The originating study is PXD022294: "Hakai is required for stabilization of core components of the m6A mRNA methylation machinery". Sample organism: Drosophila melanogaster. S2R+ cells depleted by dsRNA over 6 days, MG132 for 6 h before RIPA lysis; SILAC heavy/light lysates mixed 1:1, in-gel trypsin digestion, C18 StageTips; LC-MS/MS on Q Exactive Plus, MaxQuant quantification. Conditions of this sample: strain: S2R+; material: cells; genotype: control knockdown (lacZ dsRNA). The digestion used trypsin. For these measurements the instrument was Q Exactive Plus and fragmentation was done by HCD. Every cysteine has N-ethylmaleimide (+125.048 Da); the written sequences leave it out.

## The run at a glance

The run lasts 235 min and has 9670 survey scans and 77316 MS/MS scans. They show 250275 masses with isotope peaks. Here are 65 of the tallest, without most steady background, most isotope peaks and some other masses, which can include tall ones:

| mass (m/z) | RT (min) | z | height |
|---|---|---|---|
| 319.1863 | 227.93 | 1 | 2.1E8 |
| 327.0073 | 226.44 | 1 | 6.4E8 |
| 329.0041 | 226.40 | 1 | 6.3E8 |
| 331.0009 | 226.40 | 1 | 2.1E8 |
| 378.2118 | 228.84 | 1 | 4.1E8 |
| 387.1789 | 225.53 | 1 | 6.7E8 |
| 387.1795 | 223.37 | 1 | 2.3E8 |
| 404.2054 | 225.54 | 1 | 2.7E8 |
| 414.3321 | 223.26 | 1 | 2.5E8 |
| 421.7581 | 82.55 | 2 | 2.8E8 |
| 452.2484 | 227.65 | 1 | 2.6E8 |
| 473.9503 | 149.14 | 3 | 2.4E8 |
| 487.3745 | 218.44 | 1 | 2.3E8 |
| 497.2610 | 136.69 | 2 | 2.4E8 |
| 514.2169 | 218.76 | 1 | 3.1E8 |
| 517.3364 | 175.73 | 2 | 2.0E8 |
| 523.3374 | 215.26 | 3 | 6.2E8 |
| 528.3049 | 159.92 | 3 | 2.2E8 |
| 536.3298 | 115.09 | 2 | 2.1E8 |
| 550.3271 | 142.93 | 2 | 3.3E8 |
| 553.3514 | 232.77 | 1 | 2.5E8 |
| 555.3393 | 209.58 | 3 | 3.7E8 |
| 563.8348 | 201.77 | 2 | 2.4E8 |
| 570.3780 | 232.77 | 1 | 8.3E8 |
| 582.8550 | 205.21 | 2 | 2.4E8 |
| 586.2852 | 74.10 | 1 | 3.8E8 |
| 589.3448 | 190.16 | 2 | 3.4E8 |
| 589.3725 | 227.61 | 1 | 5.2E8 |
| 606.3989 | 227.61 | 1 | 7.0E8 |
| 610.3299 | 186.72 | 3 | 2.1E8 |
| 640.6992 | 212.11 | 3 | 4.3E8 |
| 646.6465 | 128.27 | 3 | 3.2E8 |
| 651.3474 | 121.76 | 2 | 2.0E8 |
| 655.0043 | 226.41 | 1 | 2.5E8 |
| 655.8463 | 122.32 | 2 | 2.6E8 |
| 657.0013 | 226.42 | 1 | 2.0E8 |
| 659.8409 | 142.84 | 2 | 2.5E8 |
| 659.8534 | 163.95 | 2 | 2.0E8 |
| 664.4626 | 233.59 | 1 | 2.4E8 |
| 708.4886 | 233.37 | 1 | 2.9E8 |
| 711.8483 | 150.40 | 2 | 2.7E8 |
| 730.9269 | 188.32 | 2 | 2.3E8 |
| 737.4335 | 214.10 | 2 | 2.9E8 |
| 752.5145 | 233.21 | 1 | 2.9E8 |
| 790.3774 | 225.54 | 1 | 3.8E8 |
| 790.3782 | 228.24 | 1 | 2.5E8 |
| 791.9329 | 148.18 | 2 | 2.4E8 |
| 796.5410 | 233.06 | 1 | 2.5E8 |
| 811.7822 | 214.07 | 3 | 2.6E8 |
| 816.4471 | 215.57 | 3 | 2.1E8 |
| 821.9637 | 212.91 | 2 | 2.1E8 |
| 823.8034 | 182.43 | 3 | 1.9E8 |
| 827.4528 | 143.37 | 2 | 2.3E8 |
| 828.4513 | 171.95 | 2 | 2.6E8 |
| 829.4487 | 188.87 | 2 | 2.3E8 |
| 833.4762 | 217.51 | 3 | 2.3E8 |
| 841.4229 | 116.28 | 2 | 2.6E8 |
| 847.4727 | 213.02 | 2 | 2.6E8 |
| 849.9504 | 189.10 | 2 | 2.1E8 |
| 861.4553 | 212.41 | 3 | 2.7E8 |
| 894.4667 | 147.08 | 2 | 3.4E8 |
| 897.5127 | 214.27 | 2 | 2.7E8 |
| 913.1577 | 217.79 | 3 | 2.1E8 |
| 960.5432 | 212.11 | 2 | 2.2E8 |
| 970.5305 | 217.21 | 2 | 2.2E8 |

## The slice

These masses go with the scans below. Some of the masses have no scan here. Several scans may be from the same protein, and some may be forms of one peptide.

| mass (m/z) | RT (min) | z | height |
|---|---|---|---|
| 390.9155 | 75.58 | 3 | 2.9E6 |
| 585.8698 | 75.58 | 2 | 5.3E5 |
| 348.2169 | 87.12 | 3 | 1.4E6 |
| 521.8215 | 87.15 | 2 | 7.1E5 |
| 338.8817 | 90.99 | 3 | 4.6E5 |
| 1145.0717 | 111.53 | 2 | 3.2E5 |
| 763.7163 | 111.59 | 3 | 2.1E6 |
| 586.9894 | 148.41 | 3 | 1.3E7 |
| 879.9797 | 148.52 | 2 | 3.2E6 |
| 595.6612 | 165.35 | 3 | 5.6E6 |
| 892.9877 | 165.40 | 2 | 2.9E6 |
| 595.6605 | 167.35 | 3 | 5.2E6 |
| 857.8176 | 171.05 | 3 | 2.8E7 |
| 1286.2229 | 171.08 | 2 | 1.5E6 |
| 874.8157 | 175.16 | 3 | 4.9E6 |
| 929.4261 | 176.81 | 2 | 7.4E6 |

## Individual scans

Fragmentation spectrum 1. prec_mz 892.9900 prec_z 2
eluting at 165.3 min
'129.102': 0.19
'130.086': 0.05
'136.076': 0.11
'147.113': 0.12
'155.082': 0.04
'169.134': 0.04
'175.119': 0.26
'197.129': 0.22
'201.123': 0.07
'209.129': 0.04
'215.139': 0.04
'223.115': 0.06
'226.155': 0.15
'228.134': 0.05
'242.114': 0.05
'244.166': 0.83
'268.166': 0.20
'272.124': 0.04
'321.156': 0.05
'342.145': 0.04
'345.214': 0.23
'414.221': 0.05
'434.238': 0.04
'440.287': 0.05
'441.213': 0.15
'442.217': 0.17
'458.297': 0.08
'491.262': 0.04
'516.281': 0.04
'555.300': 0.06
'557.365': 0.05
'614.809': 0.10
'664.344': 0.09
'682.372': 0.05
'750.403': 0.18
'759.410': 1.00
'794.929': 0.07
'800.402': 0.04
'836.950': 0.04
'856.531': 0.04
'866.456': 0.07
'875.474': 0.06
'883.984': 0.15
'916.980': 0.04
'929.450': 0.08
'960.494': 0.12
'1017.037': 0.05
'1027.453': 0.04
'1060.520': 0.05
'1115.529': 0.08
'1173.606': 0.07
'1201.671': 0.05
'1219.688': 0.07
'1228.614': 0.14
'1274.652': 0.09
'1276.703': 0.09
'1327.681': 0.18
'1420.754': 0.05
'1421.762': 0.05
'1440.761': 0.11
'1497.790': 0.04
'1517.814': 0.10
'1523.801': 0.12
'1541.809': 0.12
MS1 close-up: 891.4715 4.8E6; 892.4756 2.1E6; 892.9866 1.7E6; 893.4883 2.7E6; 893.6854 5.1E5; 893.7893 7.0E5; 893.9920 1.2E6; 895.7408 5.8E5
Peak annotations: 129.102: y1-H2O, 130.086: y1-NH3, 147.113: y1, 155.082: int. PG, 169.134: a2, 197.129: b2, 215.139: int. LT, 226.155: y2-H2O, 242.114: int. PGS, 244.166: y2, 268.166: b3, 345.214: y3, 440.287: y4-H2O, 458.297: y4, 491.262: b6-H2O, 557.365: y5, 614.809: b12++, 664.344: b13++, 682.372: y12++, 750.403: y14-H2O++, 759.410: y14++, 794.929: y15++, 800.402: b9, 856.531: y7, 883.984: parent-H2O++, 929.450: b10, 1115.529: b11, 1201.671: y10-H2O, 1219.688: y10, 1228.614: b12, 1276.703: y11, 1327.681: b13, 1420.754: y13, 1421.762: y13 isotope, 1440.761: b14, 1517.814: y14, 1523.801: b15-H2O, 1541.809: b15
Peptide candidates: {"(+26.02)-LGAPGSGPHEWLVLTPK": "about even"}
From: Metastasis-associated protein MTA3 (MTA1-like, Q6AWS2), if the peptide is right

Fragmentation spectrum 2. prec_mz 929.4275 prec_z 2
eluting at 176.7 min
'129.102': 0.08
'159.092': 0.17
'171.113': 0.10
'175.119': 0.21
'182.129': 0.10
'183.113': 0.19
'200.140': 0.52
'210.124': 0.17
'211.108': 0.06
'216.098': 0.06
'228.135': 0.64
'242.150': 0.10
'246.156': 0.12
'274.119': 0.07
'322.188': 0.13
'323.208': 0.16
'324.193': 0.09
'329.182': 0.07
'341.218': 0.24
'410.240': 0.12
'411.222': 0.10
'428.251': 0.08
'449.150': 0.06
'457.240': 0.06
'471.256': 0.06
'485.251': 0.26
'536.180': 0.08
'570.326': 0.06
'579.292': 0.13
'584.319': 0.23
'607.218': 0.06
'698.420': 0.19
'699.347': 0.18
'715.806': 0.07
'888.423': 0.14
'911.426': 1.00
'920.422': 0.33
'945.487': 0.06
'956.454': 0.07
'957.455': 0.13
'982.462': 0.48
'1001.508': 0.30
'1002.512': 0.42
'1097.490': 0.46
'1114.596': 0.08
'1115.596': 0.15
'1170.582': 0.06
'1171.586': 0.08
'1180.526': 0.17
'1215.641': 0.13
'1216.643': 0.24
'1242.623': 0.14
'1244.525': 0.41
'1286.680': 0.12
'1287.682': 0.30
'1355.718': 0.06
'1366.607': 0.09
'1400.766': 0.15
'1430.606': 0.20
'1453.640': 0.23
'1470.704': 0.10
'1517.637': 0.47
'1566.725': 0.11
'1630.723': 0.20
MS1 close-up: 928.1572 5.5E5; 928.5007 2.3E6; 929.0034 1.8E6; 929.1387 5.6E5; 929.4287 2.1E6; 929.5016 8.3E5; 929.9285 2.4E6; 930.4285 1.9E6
Peak annotations: 159.092: immonium W, 175.119: y1, 200.140: a2, 210.124: b2-H2O, 211.108: b2-NH3, 228.135: b2, 274.119: int. SW, 322.188: y2, 323.208: b3-H2O, 324.193: b3-NH3, 341.218: b3, 410.240: b4-H2O, 411.222: b4-NH3, 428.251: b4, 449.150: int. WM(+15.99)D, 485.251: y3, 536.180: int. SWM(+15.99)D, 584.319: y4, 699.347: y5, 715.806: y11++, 911.426: y7, 920.422: parent-H2O++, 982.462: y8, 1097.490: y9, 1180.526: y10-CH4SO, 1244.525: y10, 1366.607: y11-CH4SO, 1430.606: y11, 1453.640: y12-CH4SO, 1517.637: y12, 1566.725: y13-CH4SO, 1630.723: y13
Peptide candidates: {"QVISWM(+15.99)DAPDDVYFR": "almost certain"}
From: Metastasis-associated protein MTA3 (MTA1-like, Q6AWS2)

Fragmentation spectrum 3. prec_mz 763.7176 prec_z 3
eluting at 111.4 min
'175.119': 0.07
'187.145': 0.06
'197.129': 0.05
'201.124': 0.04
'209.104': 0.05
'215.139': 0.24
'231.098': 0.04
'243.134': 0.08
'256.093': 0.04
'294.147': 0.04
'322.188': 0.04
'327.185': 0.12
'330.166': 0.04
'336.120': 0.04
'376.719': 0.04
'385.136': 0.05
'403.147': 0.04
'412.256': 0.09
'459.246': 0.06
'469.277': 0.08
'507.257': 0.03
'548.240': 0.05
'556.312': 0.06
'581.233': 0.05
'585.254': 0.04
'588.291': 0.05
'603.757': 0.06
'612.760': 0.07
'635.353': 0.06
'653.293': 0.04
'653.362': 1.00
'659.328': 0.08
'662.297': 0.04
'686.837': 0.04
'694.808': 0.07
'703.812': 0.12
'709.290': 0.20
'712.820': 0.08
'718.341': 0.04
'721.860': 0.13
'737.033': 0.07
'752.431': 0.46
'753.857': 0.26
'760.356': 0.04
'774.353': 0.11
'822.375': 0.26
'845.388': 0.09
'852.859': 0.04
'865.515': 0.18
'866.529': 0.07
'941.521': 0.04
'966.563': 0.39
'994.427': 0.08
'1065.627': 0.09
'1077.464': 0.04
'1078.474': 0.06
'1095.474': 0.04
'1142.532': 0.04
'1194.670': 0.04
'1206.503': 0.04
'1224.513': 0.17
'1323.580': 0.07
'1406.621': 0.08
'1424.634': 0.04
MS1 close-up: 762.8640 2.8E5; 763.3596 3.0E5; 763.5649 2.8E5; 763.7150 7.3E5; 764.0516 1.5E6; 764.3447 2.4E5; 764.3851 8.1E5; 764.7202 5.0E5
Peak annotations: 187.145: int. TI-CO, 197.129: int. VP, 201.124: y2-NH3, 209.104: b2, 215.139: int. TI, 231.098: int. TE, 327.185: y7++, 330.166: int. TEV, 376.719: y8++, 403.147: int. N(+0.98)GTE, 412.256: y4, 469.277: y5, 507.257: int. PSGPPA, 548.240: b10++, 556.312: y6, 581.233: b5, 603.757: b11-H2O++, 612.760: b11++, 635.353: y7-H2O, 653.293: b12-H2O++, 653.362: y7, 662.297: b12++, 703.812: b13-H2O++, 709.290: b6, 712.820: b13++, 752.431: y8, 760.356: b14-H2O++, 822.375: b7, 865.515: y9, 966.563: y10, 994.427: b9, 1065.627: y11, 1077.464: b10-H2O, 1095.474: b10, 1194.670: y12, 1206.503: b11-H2O, 1224.513: b11, 1323.580: b12, 1406.621: b13-H2O, 1424.634: b13
Peptide candidates: {"AHEDQQLN(+0.98)GTEVTIVPSGPPAK": "highly likely"}
From: Metastasis-associated protein MTA3 (MTA1-like, Q6AWS2)

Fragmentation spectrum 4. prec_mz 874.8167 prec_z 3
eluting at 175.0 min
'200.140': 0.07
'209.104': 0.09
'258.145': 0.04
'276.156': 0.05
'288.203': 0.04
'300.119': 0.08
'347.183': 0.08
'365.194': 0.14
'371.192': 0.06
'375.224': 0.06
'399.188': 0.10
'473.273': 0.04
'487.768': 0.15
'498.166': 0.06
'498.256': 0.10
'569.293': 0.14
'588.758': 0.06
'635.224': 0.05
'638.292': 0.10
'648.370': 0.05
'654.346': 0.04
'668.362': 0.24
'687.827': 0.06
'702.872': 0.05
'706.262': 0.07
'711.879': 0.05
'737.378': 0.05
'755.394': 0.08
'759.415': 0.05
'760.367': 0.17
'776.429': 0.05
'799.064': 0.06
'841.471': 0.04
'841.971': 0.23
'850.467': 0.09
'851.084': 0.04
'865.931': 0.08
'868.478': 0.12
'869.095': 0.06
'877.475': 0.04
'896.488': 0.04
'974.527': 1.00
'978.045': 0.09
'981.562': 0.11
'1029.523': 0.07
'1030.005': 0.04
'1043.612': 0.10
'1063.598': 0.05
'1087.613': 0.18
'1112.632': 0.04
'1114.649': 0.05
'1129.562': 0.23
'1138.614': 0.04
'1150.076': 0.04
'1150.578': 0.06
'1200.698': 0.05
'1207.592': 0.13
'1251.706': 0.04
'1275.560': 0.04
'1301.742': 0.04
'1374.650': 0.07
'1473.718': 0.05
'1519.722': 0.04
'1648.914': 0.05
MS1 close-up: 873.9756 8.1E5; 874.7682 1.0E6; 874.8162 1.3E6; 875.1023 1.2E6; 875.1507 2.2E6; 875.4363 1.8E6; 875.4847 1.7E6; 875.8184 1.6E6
Peak annotations: 258.145: int. KE, 288.203: y2, 300.119: b3, 371.192: a4, 399.188: b4, 487.768: y9++, 498.256: b5, 569.293: b6, 648.370: y6, 654.346: int. PADKEL, 668.362: b7, 702.872: b14-H2O++, 711.879: b14++, 759.415: b15-H2O++, 776.429: y7, 877.475: y8, 974.527: y9, 978.045: y18++, 1087.613: y10, 1112.632: y21++, 1200.698: y11, 1301.742: y12, 1648.914: b16
Peptide candidates: {"SPDVVAVPADKELTIIPTQATSTIR": "almost certain"}
From: Metastasis-associated protein MTA3 (MTA1-like, Q6AWS2)

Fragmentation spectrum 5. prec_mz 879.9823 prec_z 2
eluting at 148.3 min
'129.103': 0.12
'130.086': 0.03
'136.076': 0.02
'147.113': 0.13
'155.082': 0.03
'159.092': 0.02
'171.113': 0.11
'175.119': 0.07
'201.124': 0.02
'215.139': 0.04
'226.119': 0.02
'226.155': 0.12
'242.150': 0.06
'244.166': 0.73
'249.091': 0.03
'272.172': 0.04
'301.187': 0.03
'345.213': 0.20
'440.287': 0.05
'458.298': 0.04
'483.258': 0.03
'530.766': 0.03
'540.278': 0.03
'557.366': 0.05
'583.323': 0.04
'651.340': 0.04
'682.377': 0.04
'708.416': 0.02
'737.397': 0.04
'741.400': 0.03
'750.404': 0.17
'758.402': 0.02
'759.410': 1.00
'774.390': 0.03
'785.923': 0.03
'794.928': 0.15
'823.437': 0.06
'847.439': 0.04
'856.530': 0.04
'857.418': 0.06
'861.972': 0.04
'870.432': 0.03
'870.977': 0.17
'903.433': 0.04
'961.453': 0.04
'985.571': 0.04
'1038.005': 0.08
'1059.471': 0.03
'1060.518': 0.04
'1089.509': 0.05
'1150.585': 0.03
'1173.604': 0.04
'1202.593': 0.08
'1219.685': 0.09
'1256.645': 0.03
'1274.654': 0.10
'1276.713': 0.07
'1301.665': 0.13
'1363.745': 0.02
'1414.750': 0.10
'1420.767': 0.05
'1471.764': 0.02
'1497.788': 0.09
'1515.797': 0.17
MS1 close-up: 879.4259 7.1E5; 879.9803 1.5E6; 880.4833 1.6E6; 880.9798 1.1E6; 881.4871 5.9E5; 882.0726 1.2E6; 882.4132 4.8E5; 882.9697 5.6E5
Peak annotations: 129.103: y1-H2O, 130.086: y1-NH3, 147.113: y1, 155.082: int. PG, 159.092: immonium W, 171.113: b2, 215.139: int. LT, 226.119: int. GAP, 226.155: y2-H2O, 242.150: b3, 244.166: y2, 345.213: y3, 440.287: y4-H2O, 458.298: y4, 483.258: b6, 540.278: b7, 557.366: y5, 651.340: b13++, 682.377: y12++, 750.404: y14-H2O++, 758.402: b15++, 759.410: y14++, 774.390: b9, 785.923: y15-H2O++, 794.928: y15++, 823.437: y16++, 856.530: y7, 870.977: parent-H2O++, 903.433: b10, 985.571: y8, 1089.509: b11, 1202.593: b12, 1219.685: y10, 1276.713: y11, 1301.665: b13, 1363.745: y12, 1414.750: b14, 1420.767: y13, 1497.788: b15-H2O, 1515.797: b15
Peptide candidates: {"LGAPGSGPHEWLVLTPK": "almost certain"}
From: Metastasis-associated protein MTA3 (MTA1-like, Q6AWS2)

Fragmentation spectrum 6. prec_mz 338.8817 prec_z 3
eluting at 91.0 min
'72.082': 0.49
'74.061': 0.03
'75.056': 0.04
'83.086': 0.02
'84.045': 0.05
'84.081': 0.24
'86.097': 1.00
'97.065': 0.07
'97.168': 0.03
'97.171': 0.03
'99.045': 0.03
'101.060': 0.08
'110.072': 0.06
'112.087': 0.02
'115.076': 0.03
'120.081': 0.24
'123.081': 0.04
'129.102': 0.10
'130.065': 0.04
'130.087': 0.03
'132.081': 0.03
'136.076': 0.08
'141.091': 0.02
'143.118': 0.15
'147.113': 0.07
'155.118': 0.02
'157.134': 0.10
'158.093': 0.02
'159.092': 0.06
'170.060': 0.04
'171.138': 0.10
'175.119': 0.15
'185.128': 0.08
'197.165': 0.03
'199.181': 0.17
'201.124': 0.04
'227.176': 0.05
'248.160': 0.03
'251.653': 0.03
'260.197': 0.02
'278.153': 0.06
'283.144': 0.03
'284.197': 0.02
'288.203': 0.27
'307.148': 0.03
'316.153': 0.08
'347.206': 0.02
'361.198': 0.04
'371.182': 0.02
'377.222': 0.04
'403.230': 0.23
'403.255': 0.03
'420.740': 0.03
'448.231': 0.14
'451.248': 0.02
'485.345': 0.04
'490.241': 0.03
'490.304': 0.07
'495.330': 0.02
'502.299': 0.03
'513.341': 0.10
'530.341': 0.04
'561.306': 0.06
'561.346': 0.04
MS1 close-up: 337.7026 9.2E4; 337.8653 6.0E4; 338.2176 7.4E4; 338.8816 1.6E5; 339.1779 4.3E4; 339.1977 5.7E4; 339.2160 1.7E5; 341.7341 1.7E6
Peak annotations: 72.082: immonium V, 84.081: immonium K-NH3, 86.097: immonium L/I, 112.087: immonium R-NH3, 158.093: y1-NH3, 175.119: y1, 199.181: int. IL-CO, 201.124: int. LS, 227.176: int. IL, 251.653: y4++, 288.203: y2, 403.230: y3, 485.345: a5, 495.330: b5-H2O, 502.299: y4, 513.341: b5
Peptide candidates: {"KILSAVDLR": "highly likely"}
From: Metastasis-associated protein MTA3 (MTA1-like, Q6AWS2)

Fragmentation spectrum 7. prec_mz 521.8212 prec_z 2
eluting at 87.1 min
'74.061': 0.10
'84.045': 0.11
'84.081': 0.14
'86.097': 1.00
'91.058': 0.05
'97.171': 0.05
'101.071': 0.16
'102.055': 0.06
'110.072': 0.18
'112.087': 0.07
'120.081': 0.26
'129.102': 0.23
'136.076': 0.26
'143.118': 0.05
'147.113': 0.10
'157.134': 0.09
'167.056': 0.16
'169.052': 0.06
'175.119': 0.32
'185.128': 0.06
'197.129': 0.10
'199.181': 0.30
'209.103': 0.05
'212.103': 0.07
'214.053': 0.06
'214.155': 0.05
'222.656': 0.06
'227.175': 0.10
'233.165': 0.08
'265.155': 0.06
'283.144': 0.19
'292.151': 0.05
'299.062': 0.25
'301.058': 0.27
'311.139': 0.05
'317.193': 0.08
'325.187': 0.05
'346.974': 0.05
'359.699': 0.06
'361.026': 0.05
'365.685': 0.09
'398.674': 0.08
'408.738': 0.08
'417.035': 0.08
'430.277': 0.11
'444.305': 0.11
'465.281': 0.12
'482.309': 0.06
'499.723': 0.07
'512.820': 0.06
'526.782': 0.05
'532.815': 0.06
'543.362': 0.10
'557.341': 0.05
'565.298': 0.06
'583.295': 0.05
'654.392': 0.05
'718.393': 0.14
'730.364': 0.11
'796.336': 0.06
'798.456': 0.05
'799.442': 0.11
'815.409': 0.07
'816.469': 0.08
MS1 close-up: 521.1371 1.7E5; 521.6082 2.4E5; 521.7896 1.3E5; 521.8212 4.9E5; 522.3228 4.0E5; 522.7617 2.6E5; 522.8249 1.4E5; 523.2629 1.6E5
Peak annotations: 86.097: immonium L/I, 112.087: immonium R-NH3, 175.119: y1, 199.181: a2, 227.175: b2, 408.738: y7++, 444.305: y3, 465.281: y8++, 512.820: parent-H2O++, 798.456: y7-H2O, 799.442: y7-NH3, 816.469: y7
Peptide candidates: {"ILSAVDLRR": "highly likely"}
From: Metastasis-associated protein MTA3 (MTA1-like, Q6AWS2)

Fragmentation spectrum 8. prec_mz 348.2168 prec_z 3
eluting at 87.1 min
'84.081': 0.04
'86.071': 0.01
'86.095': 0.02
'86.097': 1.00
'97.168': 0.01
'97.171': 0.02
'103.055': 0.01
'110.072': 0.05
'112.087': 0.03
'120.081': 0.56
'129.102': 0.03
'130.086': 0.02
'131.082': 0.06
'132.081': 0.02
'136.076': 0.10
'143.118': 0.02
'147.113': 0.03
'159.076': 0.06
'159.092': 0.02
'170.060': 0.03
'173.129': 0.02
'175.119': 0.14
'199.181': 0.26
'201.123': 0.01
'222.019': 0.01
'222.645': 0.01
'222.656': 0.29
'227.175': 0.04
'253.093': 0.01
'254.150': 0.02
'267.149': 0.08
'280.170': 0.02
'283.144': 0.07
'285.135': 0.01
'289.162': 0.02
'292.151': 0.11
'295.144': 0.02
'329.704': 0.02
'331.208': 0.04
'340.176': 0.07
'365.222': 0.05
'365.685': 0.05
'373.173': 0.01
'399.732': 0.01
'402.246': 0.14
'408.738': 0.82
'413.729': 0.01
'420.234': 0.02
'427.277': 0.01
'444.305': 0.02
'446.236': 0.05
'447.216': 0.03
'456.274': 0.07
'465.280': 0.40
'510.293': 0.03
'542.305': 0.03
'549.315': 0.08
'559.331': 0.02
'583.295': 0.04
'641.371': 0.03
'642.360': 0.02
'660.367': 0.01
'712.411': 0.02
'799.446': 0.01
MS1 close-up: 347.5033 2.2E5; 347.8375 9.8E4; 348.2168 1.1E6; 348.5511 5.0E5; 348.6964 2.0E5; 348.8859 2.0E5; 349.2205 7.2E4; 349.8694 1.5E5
The same neutral mass as scan 7, at another charge and at about the same time. Shared peaks include that scan's b2, y1, y3, y7++ and y8++.
Peak annotations: 86.097: immonium L/I, 112.087: immonium R-NH3, 131.082: int. SA-CO, 159.076: int. SA, 173.129: int. LS-CO, 175.119: y1, 199.181: a2, 201.123: int. LS, 222.656: y3++, 227.175: b2, 280.170: y4++, 329.704: y5++, 365.222: y6++, 373.173: int. SAVD, 399.732: y7-H2O++, 408.738: y7++, 427.277: y3-NH3, 444.305: y3, 456.274: y8-H2O++, 465.280: y8++, 542.305: y4-NH3, 559.331: y4, 641.371: y5-NH3, 799.446: y7-NH3
Peptide candidates: {"ILSAVDLRR": "almost certain"}
From: Metastasis-associated protein MTA3 (MTA1-like, Q6AWS2)

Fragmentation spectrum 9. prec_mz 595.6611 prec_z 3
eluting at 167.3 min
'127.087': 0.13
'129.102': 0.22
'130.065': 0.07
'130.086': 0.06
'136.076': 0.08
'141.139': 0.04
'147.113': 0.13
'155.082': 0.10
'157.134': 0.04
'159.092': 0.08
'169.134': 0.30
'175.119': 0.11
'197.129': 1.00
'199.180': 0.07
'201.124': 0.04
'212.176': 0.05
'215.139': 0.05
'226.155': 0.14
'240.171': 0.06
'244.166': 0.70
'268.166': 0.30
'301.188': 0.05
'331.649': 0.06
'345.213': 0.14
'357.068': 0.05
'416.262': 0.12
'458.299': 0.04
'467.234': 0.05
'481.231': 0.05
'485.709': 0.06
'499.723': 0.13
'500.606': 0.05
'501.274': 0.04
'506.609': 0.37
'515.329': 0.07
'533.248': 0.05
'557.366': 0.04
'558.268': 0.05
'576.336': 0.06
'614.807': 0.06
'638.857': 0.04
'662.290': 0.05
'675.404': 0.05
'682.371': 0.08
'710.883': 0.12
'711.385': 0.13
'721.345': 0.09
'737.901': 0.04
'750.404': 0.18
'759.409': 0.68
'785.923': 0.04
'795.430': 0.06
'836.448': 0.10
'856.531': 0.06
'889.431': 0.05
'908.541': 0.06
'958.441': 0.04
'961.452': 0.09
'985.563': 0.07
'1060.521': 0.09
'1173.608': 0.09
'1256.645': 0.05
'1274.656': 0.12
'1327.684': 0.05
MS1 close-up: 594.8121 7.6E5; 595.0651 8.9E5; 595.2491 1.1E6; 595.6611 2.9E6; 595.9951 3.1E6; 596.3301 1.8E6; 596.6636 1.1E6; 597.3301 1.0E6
Compared with scan 5, this peptide measures about 26.01 Da heavier. The peaks in common include that scan's y2, y3, y4, y5, y7, y8, y12++ and y14++. Moved by the same mass: that scan's b2 to 197.129, b3 to 268.166, b13 to 1327.684.
Peak annotations: 127.087: int. PG-CO, 129.102: y1-H2O, 130.086: y1-NH3, 147.113: y1, 155.082: int. PG, 159.092: immonium W, 169.134: a2, 197.129: b2, 215.139: int. LT, 226.155: y2-H2O, 240.171: a3, 244.166: y2, 268.166: b3, 345.213: y3, 458.299: y4, 506.609: y14+++, 533.248: int. PGSGPH, 557.366: y5, 558.268: b11++, 614.807: b12++, 638.857: y11++, 682.371: y12++, 710.883: y13++, 711.385: y13++ isotope, 750.404: y14-H2O++, 759.409: y14++, 785.923: y15-H2O++, 856.531: y7, 985.563: y8, 1327.684: b13
Peptide candidates: {"(+26.02)-LGAPGSGPHEWLVLTPK": "more likely than not"}
From: Metastasis-associated protein MTA3 (MTA1-like, Q6AWS2), if the peptide is right

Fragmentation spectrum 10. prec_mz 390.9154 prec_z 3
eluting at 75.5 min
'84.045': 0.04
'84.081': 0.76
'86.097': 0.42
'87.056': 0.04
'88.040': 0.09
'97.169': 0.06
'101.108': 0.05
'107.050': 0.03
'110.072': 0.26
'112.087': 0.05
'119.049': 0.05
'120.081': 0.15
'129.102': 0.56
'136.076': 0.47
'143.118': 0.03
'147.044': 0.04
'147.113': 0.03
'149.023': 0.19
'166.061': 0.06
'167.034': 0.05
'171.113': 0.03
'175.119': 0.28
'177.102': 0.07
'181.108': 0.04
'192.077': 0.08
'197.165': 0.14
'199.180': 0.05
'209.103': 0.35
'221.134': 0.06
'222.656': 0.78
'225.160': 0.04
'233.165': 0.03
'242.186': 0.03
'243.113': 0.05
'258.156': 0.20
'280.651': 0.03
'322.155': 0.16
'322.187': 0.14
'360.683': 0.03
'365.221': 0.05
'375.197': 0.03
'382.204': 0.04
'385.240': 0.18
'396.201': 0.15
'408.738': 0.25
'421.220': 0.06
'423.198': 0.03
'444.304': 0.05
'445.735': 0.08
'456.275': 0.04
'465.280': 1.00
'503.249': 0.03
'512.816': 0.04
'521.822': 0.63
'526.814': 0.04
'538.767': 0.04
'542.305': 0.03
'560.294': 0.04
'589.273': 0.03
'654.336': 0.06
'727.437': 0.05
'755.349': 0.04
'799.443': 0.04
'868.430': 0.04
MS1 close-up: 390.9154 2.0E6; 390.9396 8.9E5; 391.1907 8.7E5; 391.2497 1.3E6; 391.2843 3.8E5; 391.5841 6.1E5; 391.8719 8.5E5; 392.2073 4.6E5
Compared with scan 8, the neutral mass is about 128.10 Da heavier. The peaks in common include scan 8's y1, y3, y3++, y6++, y7++ and y8++.
Peak annotations: 84.081: immonium K-NH3, 86.097: immonium L/I, 88.040: immonium D, 101.108: a1, 112.087: immonium R-NH3, 143.118: int. AV-CO, 171.113: int. AV, 175.119: y1, 222.656: y3++, 225.160: b2-NH3, 242.186: b2, 365.221: y6++, 385.240: parent-NH3+++, 408.738: y7++, 444.304: y3, 456.275: y8-H2O++, 465.280: y8++, 512.816: y9-H2O++, 521.822: y9++, 542.305: y4-NH3, 727.437: b7, 799.443: y7-NH3
Peptide candidates: {"KILSAVDLRR": "almost certain"}
From: Metastasis-associated protein MTA3 (MTA1-like, Q6AWS2)

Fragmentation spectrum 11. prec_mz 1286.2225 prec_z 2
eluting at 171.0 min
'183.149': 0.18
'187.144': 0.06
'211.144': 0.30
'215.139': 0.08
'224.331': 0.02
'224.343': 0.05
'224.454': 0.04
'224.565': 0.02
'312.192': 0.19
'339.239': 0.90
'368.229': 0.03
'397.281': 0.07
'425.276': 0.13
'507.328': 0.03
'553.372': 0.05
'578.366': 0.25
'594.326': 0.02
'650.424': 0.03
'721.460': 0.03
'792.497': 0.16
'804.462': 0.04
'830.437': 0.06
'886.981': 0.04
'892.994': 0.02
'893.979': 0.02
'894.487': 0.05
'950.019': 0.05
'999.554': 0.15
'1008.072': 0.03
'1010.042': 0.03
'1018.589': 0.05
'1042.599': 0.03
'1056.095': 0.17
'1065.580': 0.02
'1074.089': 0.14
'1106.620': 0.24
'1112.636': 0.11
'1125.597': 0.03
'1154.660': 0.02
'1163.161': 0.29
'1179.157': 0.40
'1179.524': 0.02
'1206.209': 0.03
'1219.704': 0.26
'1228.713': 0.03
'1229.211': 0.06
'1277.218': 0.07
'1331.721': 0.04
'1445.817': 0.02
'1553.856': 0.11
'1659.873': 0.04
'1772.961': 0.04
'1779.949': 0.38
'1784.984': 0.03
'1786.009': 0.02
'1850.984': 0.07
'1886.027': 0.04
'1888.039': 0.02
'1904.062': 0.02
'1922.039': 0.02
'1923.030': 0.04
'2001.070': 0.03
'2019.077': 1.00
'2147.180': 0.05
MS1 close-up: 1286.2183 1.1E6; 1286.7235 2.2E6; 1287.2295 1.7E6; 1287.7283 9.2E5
Peak annotations: 183.149: int. LP-CO, 187.144: a2, 211.144: int. LP, 215.139: b2, 312.192: b3, 339.239: int. PIK, 368.229: int. KPAA, 397.281: a4, 425.276: b4, 507.328: int. PIKPA, 553.372: b5, 578.366: int. PIKPAA, 650.424: b6, 721.460: b7, 792.497: b8, 892.994: b17++, 1010.042: y19++, 1018.589: b10, 1065.580: y20-NH3++, 1074.089: y20++, 1106.620: b21++, 1163.161: b22++, 1179.157: y22++, 1219.704: b23++, 1277.218: parent-H2O++, 1445.817: b14, 1553.856: y14, 1779.949: y16, 1784.984: b17, 1850.984: y17, 1922.039: y18, 1923.030: y18 isotope, 2001.070: y19-H2O, 2019.077: y19, 2147.180: y20
Peptide candidates: {"TLPIKPAAPEPSSRPIESQIVILD": "almost certain"}
From: Metastasis-associated protein MTA3 (MTA1-like, Q6AWS2)

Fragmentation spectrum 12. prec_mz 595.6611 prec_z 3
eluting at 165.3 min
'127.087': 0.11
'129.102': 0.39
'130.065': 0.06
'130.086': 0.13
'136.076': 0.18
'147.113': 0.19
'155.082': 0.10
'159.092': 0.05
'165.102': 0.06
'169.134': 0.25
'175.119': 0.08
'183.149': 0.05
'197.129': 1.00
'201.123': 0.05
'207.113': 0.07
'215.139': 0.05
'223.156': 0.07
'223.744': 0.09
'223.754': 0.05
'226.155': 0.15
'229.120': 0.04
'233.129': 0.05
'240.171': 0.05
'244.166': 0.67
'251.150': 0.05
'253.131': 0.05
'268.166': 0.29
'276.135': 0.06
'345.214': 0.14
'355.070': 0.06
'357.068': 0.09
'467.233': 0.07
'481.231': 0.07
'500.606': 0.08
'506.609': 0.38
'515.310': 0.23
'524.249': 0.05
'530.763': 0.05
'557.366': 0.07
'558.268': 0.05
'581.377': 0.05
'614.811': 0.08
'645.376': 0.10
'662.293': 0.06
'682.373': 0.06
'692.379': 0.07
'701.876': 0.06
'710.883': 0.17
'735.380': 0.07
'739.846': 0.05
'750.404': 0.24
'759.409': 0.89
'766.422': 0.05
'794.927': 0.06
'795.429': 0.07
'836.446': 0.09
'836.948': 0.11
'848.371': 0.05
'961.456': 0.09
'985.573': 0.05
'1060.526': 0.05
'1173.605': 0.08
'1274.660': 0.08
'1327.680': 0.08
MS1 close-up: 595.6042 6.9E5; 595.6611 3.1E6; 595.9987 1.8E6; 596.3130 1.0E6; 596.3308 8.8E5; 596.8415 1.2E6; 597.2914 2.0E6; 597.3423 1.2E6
Relative to scan 5, the neutral mass is about 26.01 Da heavier. The peaks in common include scan 5's y1, y2, y3, y5, y8, y12++, y14++ and y15++. Moved by the same mass: that scan's b2 to 197.129, b3 to 268.166, b13 to 1327.680.
Peak annotations: 127.087: int. PG-CO, 129.102: y1-H2O, 130.086: y1-NH3, 147.113: y1, 155.082: int. PG, 159.092: immonium W, 169.134: a2, 197.129: b2, 215.139: int. LT, 226.155: y2-H2O, 240.171: a3, 244.166: y2, 268.166: b3, 345.214: y3, 506.609: y14+++, 557.366: y5, 558.268: b11++, 614.811: b12++, 682.373: y12++, 701.876: y13-H2O++, 710.883: y13++, 750.404: y14-H2O++, 759.409: y14++, 794.927: y15++, 795.429: y15++ isotope, 985.573: y8, 1327.680: b13
Peptide candidates: {"(+26.02)-LGAPGSGPHEWLVLTPK": "more likely than not"}
From: Metastasis-associated protein MTA3 (MTA1-like, Q6AWS2), if the peptide is right

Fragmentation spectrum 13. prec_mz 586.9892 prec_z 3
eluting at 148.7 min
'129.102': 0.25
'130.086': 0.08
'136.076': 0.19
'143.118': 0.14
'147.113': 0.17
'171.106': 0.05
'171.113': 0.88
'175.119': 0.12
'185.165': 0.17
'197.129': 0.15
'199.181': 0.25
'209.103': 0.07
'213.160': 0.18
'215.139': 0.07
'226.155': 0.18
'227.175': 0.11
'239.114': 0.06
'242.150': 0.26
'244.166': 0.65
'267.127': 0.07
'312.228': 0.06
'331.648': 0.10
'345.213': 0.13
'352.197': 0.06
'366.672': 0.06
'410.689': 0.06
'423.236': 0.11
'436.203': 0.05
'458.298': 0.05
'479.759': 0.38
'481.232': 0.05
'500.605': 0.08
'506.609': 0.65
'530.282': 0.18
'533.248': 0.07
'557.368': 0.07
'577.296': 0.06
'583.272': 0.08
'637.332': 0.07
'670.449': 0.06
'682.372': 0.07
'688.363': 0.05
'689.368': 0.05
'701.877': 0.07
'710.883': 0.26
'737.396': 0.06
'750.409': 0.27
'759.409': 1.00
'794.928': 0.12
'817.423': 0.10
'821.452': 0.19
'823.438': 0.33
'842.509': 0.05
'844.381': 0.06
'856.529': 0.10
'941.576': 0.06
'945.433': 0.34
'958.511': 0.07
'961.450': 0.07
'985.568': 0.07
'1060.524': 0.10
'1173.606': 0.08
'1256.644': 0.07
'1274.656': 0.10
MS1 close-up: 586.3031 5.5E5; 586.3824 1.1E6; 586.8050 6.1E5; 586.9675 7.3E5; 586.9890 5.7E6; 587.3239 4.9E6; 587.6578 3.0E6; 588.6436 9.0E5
Same neutral mass as scan 5, at another charge and at about the same time. The peaks in common include scan 5's y4, y5, y7, y8, y12++, y14++, y15++ and y16++.
Peak annotations: 129.102: y1-H2O, 130.086: y1-NH3, 143.118: a2, 147.113: y1, 171.113: b2, 185.165: int. LV-CO, 197.129: int. LT-H2O, 213.160: int. LV, 215.139: int. LT, 226.155: y2-H2O, 242.150: b3, 244.166: y2, 345.213: y3, 458.298: y4, 506.609: y14+++, 533.248: int. PGSGPH, 557.368: y5, 637.332: b8, 670.449: y6, 682.372: y12++, 701.877: y13-H2O++, 710.883: y13++, 750.409: y14-H2O++, 759.409: y14++, 794.928: y15++, 823.438: y16++, 856.529: y7, 985.568: y8
Peptide candidates: {"LGAPGSGPHEWLVLTPK": "almost certain"}
From: Metastasis-associated protein MTA3 (MTA1-like, Q6AWS2)

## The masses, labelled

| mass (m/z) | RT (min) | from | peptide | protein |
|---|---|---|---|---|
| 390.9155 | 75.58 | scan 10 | KILSAVDLRR | MTA1-like |
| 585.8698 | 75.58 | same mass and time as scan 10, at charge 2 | KILSAVDLRR | MTA1-like |
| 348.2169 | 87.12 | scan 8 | ILSAVDLRR | MTA1-like |
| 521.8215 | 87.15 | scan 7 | ILSAVDLRR | MTA1-like |
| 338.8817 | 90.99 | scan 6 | KILSAVDLR | MTA1-like |
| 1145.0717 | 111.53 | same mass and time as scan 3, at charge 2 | AHEDQQLN(+0.98)GTEVTIVPSGPPAK | MTA1-like |
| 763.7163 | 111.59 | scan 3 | AHEDQQLN(+0.98)GTEVTIVPSGPPAK | MTA1-like |
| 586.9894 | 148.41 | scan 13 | LGAPGSGPHEWLVLTPK | MTA1-like |
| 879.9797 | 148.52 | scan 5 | LGAPGSGPHEWLVLTPK | MTA1-like |
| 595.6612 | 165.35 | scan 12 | (+26.02)-LGAPGSGPHEWLVLTPK (uncertain) | MTA1-like, if the peptide is right |
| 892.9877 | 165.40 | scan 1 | (+26.02)-LGAPGSGPHEWLVLTPK (uncertain) | MTA1-like, if the peptide is right |
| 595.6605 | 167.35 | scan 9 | (+26.02)-LGAPGSGPHEWLVLTPK (uncertain) | MTA1-like, if the peptide is right |
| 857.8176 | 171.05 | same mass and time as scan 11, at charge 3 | TLPIKPAAPEPSSRPIESQIVILD | MTA1-like |
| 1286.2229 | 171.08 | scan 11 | TLPIKPAAPEPSSRPIESQIVILD | MTA1-like |
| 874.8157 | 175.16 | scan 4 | SPDVVAVPADKELTIIPTQATSTIR | MTA1-like |
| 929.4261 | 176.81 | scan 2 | QVISWM(+15.99)DAPDDVYFR | MTA1-like |

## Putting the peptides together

- Scans 2, 3, 4, 5, 6, 7, 8, 10, 11 and 13: 8 peptides of Metastasis-associated protein MTA3 (MTA1-like, Q6AWS2). These scans cover residues 643-659, 690-714, 717-738, 789-803, 817-826 and 834-857 of its 857 residues. Scans 1, 9 and 12 may belong here too.